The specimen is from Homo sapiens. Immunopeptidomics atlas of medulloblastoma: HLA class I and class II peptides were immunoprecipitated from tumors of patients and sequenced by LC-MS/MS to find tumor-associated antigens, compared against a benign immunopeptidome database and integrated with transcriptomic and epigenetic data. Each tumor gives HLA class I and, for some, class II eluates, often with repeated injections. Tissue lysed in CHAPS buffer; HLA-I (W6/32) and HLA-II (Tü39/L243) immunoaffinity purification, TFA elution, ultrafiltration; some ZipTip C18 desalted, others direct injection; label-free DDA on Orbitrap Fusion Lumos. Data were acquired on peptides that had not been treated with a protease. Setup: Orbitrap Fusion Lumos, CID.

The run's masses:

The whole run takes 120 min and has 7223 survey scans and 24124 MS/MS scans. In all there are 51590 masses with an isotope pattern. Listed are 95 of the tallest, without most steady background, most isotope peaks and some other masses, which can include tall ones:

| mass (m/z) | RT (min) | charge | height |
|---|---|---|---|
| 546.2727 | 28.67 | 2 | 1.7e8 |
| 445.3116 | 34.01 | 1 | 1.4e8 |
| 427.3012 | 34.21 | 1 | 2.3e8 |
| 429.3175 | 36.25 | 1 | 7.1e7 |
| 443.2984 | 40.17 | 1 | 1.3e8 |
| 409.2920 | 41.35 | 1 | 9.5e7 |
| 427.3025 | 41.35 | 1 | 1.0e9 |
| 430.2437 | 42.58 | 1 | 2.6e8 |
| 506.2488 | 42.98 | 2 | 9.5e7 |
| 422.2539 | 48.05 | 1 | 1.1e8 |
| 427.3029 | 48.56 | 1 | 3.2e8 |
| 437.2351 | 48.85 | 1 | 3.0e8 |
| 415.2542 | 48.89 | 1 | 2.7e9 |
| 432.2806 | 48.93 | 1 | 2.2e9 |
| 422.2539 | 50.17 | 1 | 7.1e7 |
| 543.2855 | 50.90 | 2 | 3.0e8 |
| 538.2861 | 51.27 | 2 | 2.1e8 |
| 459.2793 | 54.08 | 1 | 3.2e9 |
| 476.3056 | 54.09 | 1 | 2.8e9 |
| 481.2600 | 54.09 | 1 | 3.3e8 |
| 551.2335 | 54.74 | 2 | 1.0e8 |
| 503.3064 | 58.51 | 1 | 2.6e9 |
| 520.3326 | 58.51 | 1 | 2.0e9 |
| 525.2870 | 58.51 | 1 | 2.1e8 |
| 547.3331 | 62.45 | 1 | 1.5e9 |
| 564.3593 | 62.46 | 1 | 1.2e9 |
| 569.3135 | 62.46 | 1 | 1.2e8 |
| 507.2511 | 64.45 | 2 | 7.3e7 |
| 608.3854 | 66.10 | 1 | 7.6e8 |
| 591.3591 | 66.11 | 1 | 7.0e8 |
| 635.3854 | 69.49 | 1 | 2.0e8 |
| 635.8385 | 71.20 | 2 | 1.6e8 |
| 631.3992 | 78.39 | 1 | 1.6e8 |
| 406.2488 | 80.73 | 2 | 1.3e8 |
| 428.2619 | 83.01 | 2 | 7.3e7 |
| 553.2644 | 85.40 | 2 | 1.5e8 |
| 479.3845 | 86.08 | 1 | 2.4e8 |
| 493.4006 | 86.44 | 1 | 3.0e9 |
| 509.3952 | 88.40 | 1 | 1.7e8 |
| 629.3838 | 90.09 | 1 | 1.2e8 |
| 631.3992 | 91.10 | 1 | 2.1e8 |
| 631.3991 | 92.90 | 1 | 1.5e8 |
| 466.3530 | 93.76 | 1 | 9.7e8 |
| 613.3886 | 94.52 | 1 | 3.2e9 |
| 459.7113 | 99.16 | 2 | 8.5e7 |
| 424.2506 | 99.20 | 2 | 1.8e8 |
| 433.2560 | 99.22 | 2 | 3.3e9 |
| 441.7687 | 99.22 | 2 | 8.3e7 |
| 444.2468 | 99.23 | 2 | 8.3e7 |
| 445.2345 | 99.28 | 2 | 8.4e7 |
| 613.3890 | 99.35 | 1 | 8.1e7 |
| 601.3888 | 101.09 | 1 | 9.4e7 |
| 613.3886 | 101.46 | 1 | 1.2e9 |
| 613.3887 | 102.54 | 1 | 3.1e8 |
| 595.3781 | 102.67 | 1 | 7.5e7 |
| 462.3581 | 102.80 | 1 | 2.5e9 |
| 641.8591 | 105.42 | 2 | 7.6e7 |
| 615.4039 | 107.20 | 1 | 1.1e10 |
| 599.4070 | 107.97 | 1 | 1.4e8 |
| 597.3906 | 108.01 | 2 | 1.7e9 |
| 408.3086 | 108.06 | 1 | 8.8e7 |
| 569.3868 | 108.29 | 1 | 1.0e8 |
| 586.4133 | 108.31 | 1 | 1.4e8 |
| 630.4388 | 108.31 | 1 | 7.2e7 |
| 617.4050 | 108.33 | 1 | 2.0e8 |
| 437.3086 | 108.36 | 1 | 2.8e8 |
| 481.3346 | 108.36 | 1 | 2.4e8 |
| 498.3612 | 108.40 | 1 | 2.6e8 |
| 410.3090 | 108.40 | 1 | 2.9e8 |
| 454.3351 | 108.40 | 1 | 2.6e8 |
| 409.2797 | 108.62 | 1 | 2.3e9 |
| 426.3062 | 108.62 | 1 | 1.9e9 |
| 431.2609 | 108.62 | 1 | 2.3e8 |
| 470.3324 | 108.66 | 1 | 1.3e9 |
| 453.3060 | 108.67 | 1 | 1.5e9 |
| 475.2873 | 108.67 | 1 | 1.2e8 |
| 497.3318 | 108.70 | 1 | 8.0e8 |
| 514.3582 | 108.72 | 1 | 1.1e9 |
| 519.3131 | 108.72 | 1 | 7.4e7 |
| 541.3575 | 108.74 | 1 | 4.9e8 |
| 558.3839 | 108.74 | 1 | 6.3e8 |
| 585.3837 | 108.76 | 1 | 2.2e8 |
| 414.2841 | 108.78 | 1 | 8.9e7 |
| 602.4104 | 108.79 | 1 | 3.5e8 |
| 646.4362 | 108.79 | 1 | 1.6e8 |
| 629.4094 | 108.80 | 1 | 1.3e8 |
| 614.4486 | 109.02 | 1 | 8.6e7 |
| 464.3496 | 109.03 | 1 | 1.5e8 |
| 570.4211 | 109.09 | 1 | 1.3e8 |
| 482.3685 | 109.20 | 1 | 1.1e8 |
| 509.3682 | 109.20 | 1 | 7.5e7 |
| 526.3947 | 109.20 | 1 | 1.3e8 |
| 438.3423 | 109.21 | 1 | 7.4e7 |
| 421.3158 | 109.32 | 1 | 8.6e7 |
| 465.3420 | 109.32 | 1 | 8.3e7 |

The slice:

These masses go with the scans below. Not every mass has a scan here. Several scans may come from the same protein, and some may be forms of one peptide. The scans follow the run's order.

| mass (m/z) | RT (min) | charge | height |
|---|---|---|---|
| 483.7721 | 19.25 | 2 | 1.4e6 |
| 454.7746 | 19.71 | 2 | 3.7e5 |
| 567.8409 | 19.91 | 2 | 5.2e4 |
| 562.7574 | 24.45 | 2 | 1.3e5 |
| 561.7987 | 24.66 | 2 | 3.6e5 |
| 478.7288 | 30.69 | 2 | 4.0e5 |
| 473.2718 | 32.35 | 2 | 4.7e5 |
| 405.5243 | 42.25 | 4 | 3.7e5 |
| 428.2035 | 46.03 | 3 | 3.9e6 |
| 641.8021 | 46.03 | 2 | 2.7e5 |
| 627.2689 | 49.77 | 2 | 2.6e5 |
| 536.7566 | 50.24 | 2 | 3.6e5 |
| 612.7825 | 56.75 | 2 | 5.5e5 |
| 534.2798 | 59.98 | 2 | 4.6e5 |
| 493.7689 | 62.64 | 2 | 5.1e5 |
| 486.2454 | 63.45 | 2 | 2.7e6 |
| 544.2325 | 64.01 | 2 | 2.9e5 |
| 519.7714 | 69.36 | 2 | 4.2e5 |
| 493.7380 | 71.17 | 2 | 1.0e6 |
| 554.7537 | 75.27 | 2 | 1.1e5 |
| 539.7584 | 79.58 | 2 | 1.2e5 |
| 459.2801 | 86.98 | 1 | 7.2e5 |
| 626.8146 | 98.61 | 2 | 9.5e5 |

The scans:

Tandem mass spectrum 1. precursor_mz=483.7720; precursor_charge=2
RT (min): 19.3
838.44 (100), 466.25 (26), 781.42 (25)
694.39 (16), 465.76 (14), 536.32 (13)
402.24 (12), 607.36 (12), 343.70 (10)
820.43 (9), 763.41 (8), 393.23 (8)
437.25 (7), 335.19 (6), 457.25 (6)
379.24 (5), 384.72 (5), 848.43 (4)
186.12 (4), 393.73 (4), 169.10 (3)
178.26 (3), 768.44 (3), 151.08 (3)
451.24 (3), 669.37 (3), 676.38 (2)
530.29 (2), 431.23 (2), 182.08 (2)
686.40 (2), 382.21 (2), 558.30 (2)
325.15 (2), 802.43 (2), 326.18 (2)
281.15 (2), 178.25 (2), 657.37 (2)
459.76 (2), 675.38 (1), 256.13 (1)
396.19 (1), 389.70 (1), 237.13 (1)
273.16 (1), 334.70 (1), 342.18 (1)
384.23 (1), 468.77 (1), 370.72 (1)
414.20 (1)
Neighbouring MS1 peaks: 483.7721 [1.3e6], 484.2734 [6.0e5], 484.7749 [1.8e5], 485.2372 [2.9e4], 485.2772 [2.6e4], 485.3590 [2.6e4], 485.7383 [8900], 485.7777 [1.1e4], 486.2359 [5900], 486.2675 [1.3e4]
Labelled peaks: 169.10 b2-17, 182.08 y1, 186.12 b2, 256.13 b3-17, 273.16 b3, 281.15 y2, 334.70 b7-18^2, 335.19 b7-17^2, 342.18 b4-18, 343.70 b7^2, 382.21 y7-18^2, 384.23 b8-18^2, 384.72 b8-17^2, 393.23 b8^2, 414.20 b5-17, 431.23 b5, 437.25 y3, 530.29 b6, 536.32 y4, 607.36 y5, 669.37 b7-17, 676.38 y6-18, 686.40 b7, 694.39 y6, 763.41 y7-18, 768.44 b8-17, 781.42 y7, 820.43 y8-18, 838.44 y8
Sequence: KGSSAVRVY
How sure: confident, 99%
Also possible: none close
From: Interferon regulatory factor 1 (IRF1, P10914)

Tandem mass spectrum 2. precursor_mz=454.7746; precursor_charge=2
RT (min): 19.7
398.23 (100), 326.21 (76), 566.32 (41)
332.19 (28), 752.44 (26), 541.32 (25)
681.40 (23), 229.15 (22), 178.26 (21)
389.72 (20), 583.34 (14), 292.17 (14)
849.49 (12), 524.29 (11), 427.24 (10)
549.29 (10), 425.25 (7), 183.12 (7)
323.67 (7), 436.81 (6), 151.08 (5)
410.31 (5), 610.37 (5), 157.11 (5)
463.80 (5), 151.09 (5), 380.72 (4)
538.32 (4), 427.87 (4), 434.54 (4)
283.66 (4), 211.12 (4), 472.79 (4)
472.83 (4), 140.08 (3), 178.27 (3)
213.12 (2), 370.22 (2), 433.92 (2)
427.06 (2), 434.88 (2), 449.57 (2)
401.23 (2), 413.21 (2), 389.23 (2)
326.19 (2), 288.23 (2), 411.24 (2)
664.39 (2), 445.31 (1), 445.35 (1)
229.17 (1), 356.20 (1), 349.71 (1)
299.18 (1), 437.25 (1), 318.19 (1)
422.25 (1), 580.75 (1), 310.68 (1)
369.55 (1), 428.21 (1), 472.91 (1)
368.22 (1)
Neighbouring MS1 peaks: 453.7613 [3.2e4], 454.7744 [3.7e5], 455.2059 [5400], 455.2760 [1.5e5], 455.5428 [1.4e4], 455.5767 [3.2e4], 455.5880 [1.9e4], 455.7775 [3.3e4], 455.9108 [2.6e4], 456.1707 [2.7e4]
Labelled peaks: 211.12 b2-17, 229.15 y2, 283.66 b6-17^2, 292.17 b6^2, 299.18 b3, 326.21 y3, 332.19 b7-17^2, 356.20 internal AARG, 380.72 b8-17^2, 389.23 b8^2, 566.32 b6-17, 583.34 b6, 610.37 y6, 681.40 y7, 752.44 y8
Sequence: RAARGAPPL
How sure: probable, 95%
Also possible: none close
From: WAS/WASL-interacting protein family member 2 (WIPF2, Q8TF74)

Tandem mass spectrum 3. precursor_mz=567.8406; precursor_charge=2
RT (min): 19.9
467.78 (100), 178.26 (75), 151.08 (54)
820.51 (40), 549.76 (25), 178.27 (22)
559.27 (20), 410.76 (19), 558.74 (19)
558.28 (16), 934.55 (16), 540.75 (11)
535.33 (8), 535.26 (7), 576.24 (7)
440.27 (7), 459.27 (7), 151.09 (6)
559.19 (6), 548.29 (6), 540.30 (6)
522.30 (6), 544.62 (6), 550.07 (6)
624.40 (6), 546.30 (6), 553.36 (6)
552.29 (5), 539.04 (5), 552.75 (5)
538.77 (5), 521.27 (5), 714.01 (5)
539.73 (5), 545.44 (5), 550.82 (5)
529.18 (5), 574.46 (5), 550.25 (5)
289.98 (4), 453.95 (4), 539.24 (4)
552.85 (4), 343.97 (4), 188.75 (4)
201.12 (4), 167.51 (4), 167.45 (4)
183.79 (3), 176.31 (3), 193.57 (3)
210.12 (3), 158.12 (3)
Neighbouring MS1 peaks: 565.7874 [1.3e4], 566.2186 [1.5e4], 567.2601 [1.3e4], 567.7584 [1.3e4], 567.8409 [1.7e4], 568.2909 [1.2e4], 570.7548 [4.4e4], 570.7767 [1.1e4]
Labelled peaks: 201.12 b2, 410.76 y7^2, 440.27 y3, 459.27 y8-17^2, 467.78 y8^2, 553.36 y4, 624.40 y5, 820.51 y7, 934.55 y8
Sequence: TVNPVAIHKR
How sure: confident, 99%
Also possible: none close
From: Zinc finger protein GLI2 (GLI2, P10070)

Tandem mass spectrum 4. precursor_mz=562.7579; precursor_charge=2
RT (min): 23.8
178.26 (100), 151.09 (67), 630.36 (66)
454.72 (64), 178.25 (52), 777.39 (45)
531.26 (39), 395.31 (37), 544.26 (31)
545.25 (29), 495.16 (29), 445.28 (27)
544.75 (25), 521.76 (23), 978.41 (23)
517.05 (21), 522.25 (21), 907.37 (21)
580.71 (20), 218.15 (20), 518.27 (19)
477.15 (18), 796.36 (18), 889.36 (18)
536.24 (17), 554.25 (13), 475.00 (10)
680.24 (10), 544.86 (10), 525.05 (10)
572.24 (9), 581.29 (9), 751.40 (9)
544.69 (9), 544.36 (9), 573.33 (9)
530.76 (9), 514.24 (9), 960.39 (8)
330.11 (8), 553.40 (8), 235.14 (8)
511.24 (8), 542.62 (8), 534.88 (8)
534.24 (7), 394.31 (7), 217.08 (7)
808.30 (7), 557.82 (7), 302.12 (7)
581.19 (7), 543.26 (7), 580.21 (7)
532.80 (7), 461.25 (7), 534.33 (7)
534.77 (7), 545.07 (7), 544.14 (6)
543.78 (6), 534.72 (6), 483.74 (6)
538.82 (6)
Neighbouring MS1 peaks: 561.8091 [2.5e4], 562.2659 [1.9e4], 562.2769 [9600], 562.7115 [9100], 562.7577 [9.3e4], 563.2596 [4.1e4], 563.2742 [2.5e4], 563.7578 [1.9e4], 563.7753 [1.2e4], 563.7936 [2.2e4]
Labelled peaks: 217.08 b2, 218.15 y2, 330.11 b3-18, 445.28 y4, 454.72 y8^2, 477.15 b4-18, 495.16 b4, 530.76 p-64^2, 554.25 p-17^2, 573.33 y5, 630.36 y6, 680.24 b6, 777.39 y7, 808.30 b7, 889.36 b8-18, 907.37 b8, 960.39 b9-18, 978.41 b9
Sequence: DTMM[+15.9949]GQQVAK
How sure: confident, 99%
Also possible: none close
From: Prostaglandin reductase 1 (PTGR1, Q14914)

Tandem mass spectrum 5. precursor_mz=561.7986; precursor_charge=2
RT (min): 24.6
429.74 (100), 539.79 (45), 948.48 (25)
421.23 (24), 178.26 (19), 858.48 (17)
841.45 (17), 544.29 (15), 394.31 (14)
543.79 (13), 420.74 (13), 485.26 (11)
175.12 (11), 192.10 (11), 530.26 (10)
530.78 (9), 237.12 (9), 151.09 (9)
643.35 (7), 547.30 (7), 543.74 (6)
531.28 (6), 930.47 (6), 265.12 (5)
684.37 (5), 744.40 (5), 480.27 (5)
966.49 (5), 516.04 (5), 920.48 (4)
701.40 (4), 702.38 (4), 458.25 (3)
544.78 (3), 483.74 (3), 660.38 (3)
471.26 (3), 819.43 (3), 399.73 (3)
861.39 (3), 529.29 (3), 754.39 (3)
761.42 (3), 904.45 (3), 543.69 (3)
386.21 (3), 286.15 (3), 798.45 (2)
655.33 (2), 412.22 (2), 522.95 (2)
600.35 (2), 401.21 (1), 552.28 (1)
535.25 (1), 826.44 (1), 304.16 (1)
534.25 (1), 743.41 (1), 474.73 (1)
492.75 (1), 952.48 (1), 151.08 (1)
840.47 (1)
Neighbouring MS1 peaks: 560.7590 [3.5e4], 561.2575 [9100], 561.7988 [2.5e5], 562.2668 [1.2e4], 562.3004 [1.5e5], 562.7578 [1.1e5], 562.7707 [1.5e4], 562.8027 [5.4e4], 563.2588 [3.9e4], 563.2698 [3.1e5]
Labelled peaks: 175.12 y1, 237.12 a2, 265.12 b2, 286.15 y2-18, 304.16 y2, 401.21 b7-18^2, 420.74 y7-18^2, 421.23 y7-17^2, 429.74 y7^2, 471.26 y8-18^2, 480.27 y8^2, 529.29 y4-18, 530.26 y4-17, 547.30 y4, 643.35 y5-17, 660.38 y5, 684.37 internal PTISRE, 743.41 y6-18, 744.40 y6-17, 761.42 y6, 819.43 b7, 840.47 y7-18, 841.45 y7-17, 858.48 y7, 920.48 a8, 930.47 b8-18, 948.48 b8
Sequence: YTPTISRER
How sure: confident, 99%
Also possible: none close
From: Proteasome subunit beta type-2 (PSMB2, P49721)

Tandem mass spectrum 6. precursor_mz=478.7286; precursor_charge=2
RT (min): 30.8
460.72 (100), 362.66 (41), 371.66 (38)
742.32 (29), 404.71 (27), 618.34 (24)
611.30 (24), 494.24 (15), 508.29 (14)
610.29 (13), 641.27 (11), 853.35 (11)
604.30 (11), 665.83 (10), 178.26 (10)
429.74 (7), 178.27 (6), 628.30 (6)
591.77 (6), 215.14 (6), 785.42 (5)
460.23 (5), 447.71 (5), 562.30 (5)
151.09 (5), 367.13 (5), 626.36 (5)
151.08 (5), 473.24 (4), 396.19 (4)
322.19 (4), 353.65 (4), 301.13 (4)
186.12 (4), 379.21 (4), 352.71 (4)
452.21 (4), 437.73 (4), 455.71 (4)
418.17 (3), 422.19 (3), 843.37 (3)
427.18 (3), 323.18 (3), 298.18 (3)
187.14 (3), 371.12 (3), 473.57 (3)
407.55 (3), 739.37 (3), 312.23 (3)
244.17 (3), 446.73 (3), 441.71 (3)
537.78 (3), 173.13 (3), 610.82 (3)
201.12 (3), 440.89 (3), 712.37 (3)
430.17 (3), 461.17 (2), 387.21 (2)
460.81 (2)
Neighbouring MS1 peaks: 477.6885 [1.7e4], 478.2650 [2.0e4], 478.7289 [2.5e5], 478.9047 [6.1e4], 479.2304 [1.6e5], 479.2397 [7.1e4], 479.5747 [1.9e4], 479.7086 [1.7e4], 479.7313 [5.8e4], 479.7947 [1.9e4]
Labelled peaks: 187.14 a2, 215.14 b2, 298.18 b3-18, 322.19 y2, 362.66 y6-18^2, 371.66 y6^2, 396.19 b7^2, 422.19 y7^2, 446.73 p-64^2, 494.24 y4, 641.27 y5, 742.32 y6, 843.37 y7
Sequence: LTTM[+15.9949]GDRF
How sure: confident, 99%
Also possible: none close
From: Myosin regulatory light polypeptide 9 (MYL9, P24844) (or a close relative)

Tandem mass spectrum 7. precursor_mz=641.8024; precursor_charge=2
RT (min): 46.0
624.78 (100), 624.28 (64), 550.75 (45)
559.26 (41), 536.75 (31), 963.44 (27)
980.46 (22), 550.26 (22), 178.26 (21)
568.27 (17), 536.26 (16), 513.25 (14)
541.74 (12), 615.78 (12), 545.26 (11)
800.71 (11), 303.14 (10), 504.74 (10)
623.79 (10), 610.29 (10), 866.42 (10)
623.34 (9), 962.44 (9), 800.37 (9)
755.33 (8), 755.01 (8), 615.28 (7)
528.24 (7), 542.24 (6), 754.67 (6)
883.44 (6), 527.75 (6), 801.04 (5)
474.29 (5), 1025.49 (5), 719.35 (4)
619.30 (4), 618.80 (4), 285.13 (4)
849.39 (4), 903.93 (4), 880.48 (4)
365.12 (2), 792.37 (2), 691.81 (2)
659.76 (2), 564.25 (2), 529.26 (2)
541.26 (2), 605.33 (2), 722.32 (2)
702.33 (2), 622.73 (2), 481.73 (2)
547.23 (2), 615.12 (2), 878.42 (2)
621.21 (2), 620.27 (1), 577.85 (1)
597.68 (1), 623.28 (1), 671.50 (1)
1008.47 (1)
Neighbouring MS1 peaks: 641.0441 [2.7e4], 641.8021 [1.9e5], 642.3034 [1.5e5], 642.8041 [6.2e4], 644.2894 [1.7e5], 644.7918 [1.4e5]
Labelled peaks: 285.13 y2-18, 303.14 y2, 481.73 b8-18^2, 504.74 y8-17^2, 513.25 y8^2, 547.23 y4-17, 550.26 b9-18^2, 550.75 b9-17^2, 559.26 b9^2, 564.25 y4, 615.28 b5-17, 702.33 b6-17, 719.35 b6, 722.32 y6, 849.39 b7-17, 866.42 b7, 878.42 y7, 962.44 b8-18, 963.44 b8-17, 980.46 b8, 1008.47 y8-17, 1025.49 y8
Sequence: QEFRASFNHF
How sure: confident, 99%
Also possible: none close
From: Alpha-actinin-4 (ACTN4, O43707)

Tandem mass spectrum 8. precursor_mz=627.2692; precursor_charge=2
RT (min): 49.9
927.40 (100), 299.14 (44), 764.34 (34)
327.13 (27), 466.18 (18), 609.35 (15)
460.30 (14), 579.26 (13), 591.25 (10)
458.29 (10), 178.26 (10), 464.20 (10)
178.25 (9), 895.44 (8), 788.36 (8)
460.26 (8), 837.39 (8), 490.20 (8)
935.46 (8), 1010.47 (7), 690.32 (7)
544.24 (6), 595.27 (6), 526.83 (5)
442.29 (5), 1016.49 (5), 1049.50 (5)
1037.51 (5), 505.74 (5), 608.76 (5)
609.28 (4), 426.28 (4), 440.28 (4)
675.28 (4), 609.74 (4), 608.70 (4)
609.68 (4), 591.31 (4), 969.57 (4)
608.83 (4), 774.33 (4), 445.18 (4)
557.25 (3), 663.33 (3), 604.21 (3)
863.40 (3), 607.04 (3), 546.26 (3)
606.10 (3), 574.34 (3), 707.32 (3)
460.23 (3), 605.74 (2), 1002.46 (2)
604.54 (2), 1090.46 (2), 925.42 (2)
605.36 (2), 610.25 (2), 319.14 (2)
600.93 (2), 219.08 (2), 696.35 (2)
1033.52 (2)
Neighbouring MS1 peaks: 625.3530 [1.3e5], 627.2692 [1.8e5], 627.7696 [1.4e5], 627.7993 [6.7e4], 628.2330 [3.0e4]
Labelled peaks: 299.14 a2, 327.13 b2, 464.20 y7^2, 466.18 y3, 490.20 b3, 579.26 y4, 595.27 p-64^2, 675.28 b5, 707.32 y5, 764.34 y6, 788.36 b6, 863.40 y7-64, 925.42 b7, 927.40 y7, 1090.46 y8
Sequence: YYYGQIHM[+15.9949]Y
How sure: confident, 99%
Also possible: none close
From: Zinc finger protein GLI2 (GLI2, P10070)
Probably mixed in: SESLFVSNHAY, charge 2, m/z 627.29; its peaks: 591.25 y5, 663.33 b6, 690.32 y6, 837.39 y7, 1037.51 y9

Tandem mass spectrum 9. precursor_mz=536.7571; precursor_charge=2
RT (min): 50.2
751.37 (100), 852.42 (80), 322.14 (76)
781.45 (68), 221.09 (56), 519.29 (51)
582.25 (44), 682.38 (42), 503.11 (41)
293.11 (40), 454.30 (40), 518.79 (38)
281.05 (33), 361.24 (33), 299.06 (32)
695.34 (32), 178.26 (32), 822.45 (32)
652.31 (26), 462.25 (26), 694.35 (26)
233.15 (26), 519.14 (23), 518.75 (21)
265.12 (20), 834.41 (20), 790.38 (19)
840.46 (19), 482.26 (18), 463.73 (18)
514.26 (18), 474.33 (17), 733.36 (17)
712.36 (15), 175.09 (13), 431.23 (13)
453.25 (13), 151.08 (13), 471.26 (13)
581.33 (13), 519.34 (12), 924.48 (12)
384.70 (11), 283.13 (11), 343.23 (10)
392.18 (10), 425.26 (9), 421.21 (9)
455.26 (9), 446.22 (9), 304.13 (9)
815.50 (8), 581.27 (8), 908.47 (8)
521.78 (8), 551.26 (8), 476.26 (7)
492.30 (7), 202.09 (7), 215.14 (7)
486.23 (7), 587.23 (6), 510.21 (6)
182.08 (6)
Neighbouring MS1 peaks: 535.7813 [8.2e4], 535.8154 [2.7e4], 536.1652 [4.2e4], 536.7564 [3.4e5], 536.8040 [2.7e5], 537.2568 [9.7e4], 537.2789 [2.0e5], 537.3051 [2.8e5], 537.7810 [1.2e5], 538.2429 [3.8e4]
Labelled peaks: -
Sequence: not identified
A peptide near this m/z would explain some peaks: QENNLLKTL, charge 2, m/z 536.80; its peaks: 233.15 y2, 361.24 y3, 474.33 y4, 712.36 b6, 815.50 y7, 840.46 b7

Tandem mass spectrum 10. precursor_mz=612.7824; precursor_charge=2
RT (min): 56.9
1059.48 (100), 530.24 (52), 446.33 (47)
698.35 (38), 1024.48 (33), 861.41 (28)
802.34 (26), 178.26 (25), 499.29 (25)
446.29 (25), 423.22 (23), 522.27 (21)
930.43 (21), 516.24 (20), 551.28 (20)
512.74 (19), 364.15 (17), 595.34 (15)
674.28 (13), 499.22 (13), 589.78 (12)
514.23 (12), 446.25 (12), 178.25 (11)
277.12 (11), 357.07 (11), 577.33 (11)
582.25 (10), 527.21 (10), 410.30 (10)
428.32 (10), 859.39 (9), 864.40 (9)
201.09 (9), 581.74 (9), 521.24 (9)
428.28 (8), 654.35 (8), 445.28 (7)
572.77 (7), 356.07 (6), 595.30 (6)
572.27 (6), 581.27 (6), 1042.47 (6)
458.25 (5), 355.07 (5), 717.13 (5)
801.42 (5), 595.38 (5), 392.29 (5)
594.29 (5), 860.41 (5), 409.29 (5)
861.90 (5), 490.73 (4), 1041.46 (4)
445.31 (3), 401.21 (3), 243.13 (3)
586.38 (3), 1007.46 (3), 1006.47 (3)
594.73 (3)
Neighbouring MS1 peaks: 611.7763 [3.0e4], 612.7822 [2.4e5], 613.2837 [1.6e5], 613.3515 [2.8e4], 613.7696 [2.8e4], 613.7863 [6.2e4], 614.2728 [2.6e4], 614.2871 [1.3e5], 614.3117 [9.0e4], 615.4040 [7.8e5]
Labelled peaks: 201.09 b2, 277.12 y2-18, 364.15 b3, 423.22 y3, 499.22 a4, 512.74 y7^2, 521.24 b8-18^2, 527.21 b4, 530.24 b8^2, 551.28 y4, 674.28 b5, 698.35 y5, 802.34 b6, 861.41 y6, 930.43 b7, 1006.47 y7-18, 1024.48 y7, 1041.46 b8-18, 1059.48 b8
Sequence: AEYYFQKEF
How sure: confident, 99%
Also possible: none close
From: Interferon-induced protein with tetratricopeptide repeats 2 (IFIT2, P09913)

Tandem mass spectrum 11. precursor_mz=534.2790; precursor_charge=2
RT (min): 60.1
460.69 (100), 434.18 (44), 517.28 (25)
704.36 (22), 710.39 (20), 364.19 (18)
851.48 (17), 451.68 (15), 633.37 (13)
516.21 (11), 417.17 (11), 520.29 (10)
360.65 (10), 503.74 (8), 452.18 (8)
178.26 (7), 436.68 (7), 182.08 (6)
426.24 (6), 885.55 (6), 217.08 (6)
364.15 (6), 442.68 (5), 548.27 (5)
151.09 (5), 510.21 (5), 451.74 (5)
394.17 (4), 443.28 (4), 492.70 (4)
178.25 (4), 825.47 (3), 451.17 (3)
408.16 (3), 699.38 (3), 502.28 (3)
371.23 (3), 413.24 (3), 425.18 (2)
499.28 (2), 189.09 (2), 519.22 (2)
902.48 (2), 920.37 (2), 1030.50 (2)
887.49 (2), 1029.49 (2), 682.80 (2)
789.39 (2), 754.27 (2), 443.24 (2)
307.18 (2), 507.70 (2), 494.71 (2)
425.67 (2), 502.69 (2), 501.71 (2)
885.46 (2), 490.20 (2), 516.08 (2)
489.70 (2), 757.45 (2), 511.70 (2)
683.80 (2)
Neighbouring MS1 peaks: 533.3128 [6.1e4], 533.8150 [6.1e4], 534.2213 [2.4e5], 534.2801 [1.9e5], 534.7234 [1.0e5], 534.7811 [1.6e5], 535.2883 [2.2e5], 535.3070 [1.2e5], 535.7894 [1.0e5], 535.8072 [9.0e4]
Labelled peaks: 189.09 a2, 217.08 b2, 364.15 b3, 364.19 y3, 417.17 b4-18, 426.24 y7^2, 451.74 b8^2, 502.28 y4-18, 520.29 y4, 548.27 b5, 633.37 y5, 851.48 y7, 902.48 b8
Sequence: SEFALRPTF
How sure: confident, 99%
Also possible: none close
From: E3 ISG15--protein ligase HERC5 (HERC5, Q9UII4)

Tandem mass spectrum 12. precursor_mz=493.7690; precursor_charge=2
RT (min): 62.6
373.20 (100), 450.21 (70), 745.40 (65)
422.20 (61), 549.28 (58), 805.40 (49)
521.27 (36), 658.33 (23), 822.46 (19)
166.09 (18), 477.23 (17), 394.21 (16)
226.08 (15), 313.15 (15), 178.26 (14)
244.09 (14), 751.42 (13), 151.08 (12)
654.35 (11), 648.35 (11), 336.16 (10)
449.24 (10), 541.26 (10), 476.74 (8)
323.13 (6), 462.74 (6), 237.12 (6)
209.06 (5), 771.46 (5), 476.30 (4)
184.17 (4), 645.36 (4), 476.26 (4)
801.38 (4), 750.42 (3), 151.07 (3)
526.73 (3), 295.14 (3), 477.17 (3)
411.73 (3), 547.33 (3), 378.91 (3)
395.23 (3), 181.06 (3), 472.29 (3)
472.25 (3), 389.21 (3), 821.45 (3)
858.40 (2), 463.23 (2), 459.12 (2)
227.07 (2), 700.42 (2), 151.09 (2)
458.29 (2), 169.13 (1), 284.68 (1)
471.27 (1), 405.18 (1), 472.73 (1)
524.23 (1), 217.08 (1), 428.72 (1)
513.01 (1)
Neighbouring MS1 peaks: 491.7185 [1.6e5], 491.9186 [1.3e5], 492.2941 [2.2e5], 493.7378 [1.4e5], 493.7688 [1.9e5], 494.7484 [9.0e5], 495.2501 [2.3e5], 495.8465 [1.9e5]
Labelled peaks: 166.09 y1, 217.08 b2, 237.12 y2, 750.42 b7, 821.45 b8
Sequence: SEALHVLAF
How sure: possible, 40%
Also possible: something else [possible, 60%]
From: Interferon-induced protein with tetratricopeptide repeats 2 (IFIT2, P09913), if the peptide is right

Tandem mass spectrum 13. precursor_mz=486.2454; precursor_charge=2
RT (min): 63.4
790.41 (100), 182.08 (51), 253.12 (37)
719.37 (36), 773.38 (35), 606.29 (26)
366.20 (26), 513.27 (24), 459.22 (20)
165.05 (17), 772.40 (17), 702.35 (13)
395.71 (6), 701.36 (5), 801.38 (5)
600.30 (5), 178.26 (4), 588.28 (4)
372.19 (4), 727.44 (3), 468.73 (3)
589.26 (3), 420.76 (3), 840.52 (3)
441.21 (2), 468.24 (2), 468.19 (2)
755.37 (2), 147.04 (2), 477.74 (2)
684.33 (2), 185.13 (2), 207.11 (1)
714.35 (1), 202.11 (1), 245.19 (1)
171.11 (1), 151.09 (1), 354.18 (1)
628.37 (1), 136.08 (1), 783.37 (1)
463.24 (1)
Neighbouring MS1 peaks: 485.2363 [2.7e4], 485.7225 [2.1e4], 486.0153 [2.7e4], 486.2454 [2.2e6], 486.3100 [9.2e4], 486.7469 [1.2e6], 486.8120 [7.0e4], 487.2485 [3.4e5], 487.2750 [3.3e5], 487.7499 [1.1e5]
Labelled peaks: 136.08 Y immonium, 171.11 b2, 182.08 y1, 185.13 internal LA, 253.12 y2, 354.18 b4-18, 366.20 y3, 372.19 b4, 441.21 b5-18, 459.22 b5, 477.74 p-17^2, 513.27 y4, 588.28 b6-18, 589.26 b6-17, 600.30 y5, 606.29 b6, 701.36 b7-18, 702.35 b7-17, 714.35 y6, 719.37 b7, 772.40 b8-18, 773.38 b8-17, 783.37 y7-18, 790.41 b8, 801.38 y7
Sequence: AVSNSFLAY
How sure: confident, 99%
Also possible: none close
From: Enhancer of mRNA-decapping protein 4 (EDC4, Q6P2E9)

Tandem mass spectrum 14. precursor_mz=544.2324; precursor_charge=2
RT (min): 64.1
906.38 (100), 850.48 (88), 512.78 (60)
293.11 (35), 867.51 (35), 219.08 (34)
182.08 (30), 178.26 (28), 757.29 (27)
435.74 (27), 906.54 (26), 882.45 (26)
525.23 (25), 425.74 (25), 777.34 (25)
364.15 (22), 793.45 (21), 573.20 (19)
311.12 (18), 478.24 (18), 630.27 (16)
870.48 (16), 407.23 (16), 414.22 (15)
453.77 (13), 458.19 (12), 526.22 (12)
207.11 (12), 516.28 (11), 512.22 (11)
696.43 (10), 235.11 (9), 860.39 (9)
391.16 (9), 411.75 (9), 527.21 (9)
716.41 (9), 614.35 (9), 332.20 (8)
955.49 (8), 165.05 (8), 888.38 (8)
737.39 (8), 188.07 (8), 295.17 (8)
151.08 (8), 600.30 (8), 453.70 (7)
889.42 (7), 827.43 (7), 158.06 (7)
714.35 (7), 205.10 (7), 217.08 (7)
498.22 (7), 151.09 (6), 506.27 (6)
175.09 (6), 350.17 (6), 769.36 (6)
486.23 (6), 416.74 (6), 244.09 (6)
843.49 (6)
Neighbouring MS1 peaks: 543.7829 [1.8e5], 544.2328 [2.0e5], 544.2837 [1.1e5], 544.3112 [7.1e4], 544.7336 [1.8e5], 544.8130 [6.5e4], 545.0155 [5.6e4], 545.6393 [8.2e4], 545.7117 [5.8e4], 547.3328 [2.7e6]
Labelled peaks: 182.08 y1, 293.11 y2-18, 311.12 y2, 364.15 internal SFE, 458.19 y3, 525.23 b5-18, 526.22 b5-17, 527.21 y4-18, 630.27 b6, 777.34 b7, 888.38 b8-18, 906.38 b8
Sequence: QEDGISFEY
How sure: probable, 90%
Also possible: none close
From: Carboxypeptidase E (CPE, P16870)

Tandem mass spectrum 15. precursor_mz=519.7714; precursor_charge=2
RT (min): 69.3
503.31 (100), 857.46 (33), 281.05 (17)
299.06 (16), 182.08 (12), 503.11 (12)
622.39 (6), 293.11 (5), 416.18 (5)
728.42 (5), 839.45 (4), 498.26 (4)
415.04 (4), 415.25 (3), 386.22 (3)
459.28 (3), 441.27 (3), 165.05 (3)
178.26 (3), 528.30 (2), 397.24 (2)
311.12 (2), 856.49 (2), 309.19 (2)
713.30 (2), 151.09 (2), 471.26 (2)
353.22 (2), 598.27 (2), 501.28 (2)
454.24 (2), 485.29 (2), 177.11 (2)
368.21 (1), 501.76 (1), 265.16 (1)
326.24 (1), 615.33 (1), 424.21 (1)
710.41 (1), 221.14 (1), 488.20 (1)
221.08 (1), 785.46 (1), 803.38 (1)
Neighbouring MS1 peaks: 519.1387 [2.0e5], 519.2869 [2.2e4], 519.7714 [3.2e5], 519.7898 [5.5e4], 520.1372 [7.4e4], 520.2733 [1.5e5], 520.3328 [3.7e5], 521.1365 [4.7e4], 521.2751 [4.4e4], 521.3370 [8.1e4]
Labelled peaks: 182.08 y1, 293.11 y2-18, 311.12 y2, 326.24 b3, 424.21 y3, 441.27 b4, 528.30 b5, 598.27 y5, 615.33 b6, 710.41 b7-18, 713.30 y6, 728.42 b7, 839.45 b8-18, 857.46 b8
Sequence: LLVDSSLEY
How sure: possible, 45%
Also possible: VLLDSSLEY [possible, 40%]
Different peptides fit this precursor.

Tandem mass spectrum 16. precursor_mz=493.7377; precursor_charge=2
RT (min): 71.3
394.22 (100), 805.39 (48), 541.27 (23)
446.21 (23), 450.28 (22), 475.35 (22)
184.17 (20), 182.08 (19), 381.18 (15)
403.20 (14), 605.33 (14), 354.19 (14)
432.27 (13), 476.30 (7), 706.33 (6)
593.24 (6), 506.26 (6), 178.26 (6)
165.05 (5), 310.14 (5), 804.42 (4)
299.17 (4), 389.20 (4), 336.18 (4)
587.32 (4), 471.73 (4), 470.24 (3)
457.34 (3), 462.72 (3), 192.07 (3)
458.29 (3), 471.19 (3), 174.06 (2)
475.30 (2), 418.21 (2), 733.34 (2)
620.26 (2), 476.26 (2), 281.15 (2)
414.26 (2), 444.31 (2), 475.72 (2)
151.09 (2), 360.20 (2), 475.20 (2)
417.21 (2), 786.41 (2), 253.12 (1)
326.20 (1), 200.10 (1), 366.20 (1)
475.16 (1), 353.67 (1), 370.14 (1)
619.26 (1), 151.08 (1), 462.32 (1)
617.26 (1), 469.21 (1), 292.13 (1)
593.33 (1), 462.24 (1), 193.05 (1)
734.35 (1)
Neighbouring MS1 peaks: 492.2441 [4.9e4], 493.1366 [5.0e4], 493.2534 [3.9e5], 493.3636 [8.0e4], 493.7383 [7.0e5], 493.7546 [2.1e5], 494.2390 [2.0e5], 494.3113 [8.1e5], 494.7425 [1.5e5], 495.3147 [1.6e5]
Labelled peaks: -
Sequence: unidentified

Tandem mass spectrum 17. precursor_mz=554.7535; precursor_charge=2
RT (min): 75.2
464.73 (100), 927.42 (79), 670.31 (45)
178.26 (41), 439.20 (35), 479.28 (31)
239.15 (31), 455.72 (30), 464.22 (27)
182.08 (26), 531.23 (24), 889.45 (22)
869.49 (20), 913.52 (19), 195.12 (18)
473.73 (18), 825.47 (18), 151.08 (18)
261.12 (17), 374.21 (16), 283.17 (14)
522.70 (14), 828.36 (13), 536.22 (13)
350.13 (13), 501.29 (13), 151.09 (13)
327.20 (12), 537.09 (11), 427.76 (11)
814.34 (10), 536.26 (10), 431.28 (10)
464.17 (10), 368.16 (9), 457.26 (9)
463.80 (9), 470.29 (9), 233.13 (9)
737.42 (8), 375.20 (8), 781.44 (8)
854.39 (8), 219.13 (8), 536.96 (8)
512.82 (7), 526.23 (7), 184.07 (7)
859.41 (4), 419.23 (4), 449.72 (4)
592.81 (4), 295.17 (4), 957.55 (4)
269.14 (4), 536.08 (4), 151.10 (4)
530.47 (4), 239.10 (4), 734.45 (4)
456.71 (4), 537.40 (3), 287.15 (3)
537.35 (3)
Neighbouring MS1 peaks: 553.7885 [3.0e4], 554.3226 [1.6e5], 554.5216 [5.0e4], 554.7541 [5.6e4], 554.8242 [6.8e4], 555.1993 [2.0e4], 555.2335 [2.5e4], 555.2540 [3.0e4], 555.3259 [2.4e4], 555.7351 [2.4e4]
Labelled peaks: 182.08 y1, 295.17 y2, 350.13 internal YAD, 368.16 b3, 374.21 internal PYL, 439.20 b4, 536.22 b5-18, 670.31 y5, 814.34 b7, 927.42 b8
Sequence: GFYADPYLY
How sure: probable, 95%
Also possible: none close
From: Sickle tail protein homolog (KIAA1217, Q5T5P2)

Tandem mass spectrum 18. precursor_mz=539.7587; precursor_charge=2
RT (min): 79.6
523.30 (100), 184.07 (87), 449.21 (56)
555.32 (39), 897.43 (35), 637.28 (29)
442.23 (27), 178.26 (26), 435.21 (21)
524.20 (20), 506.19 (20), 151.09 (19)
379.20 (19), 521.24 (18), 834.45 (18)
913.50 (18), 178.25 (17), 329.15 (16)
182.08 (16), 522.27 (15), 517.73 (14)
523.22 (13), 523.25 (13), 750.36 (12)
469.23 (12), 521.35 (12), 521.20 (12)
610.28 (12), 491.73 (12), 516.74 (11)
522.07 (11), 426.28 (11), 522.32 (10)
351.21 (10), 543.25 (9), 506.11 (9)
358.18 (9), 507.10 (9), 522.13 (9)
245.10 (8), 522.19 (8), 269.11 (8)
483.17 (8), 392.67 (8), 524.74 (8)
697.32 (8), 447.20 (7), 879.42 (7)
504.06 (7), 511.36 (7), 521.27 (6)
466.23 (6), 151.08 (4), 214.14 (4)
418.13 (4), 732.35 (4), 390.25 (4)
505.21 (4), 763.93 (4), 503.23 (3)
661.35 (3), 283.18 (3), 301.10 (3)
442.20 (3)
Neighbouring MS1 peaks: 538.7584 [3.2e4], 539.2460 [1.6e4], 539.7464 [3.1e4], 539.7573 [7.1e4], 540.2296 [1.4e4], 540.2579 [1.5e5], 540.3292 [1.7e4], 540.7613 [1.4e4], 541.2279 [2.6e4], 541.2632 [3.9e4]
Labelled peaks: 182.08 y1, 329.15 y2, 442.23 y3, 506.19 b5-18, 524.20 b5, 555.32 y4, 637.28 b6, 732.35 b7-18, 750.36 b7, 879.42 b8-18, 897.43 b8
Sequence: SESGYILFY
How sure: probable, 85%
Also possible: something else [unlikely, 15%]
From: Ubiquitin carboxyl-terminal hydrolase 12 (USP12, O75317) (or a close relative)

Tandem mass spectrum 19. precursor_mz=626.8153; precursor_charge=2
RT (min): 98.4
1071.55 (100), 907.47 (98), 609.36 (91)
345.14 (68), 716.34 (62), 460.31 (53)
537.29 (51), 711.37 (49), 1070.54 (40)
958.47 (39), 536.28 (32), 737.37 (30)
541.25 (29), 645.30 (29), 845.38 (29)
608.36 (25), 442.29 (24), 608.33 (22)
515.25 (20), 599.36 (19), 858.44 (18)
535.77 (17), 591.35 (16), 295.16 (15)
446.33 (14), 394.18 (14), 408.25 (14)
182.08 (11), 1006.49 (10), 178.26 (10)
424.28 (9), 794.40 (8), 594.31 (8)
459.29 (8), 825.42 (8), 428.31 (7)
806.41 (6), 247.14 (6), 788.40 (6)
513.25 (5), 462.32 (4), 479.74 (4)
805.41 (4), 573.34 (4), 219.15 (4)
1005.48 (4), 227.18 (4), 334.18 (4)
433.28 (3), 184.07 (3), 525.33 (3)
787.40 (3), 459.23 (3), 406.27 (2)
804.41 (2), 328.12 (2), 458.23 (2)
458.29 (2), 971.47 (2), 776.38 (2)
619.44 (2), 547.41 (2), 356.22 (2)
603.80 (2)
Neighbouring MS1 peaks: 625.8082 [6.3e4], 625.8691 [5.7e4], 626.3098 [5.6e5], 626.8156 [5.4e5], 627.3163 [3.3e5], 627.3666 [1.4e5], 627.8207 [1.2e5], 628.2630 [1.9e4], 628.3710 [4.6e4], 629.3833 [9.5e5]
Labelled peaks: 182.08 y1, 219.15 a2, 247.14 b2, 295.16 y2, 356.22 internal EIL, 408.25 y3, 459.23 b4, 537.29 y4, 608.33 y5, 645.30 b5, 716.34 b6, 845.38 b7, 958.47 b8, 1006.49 y8, 1071.55 b9
Sequence: FVPDWAEILY
How sure: confident, 99%
Also possible: none close
From: Spatacsin (SPG11, Q96JI7)
Probably mixed in: VFM[+15.9949]FPVGLYY, charge 2, m/z 626.31; its peaks: 345.14 y2, 394.18 b3, 458.23 y3, 515.25 y4, 541.25 b4, 711.37 y6, 737.37 b6, 794.40 b7, 858.44 y7, 907.47 b8, 1070.54 b9

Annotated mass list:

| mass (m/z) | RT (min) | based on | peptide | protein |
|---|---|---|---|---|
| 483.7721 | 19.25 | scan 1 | KGSSAVRVY | IRF1 |
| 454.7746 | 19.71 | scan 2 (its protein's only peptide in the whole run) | RAARGAPPL | WIPF2 (rests on one peptide) |
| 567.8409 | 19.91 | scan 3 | TVNPVAIHKR | GLI2 |
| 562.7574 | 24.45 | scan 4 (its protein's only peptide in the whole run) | DTMM[+15.9949]GQQVAK | PTGR1 (rests on one peptide) |
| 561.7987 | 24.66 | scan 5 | YTPTISRER | PSMB2 |
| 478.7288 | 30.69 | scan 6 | LTTM[+15.9949]GDRF | MYL9 (or a close relative) |
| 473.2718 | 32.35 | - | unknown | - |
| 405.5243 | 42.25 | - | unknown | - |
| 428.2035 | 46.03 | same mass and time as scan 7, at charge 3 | QEFRASFNHF | ACTN4 |
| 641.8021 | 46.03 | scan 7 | QEFRASFNHF | ACTN4 |
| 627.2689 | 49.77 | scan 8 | YYYGQIHM[+15.9949]Y | GLI2 |
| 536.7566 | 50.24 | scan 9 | unknown | - |
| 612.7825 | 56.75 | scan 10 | AEYYFQKEF | IFIT2 |
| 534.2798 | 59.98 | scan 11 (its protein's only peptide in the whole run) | SEFALRPTF | HERC5 (rests on one peptide) |
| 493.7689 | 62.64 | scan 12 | SEALHVLAF (only a guess) | IFIT2, if the peptide is right |
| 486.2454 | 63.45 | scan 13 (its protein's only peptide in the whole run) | AVSNSFLAY | EDC4 (rests on one peptide) |
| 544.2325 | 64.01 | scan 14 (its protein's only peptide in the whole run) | QEDGISFEY | CPE (rests on one peptide) |
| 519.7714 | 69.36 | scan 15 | LLVDSSLEY (only a guess) | - |
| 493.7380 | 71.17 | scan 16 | unknown | - |
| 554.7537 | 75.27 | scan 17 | GFYADPYLY | KIAA1217 |
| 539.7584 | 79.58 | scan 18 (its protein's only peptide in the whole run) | SESGYILFY | USP12 (or a close relative) (rests on one peptide) |
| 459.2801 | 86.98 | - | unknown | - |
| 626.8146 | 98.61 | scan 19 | FVPDWAEILY | SPG11 |

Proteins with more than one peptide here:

- Scans 3 and 8: 2 peptides of Zinc finger protein GLI2 (GLI2, P10070). These scans cover residues 365-374 and 1446-1454 of its 1586 residues.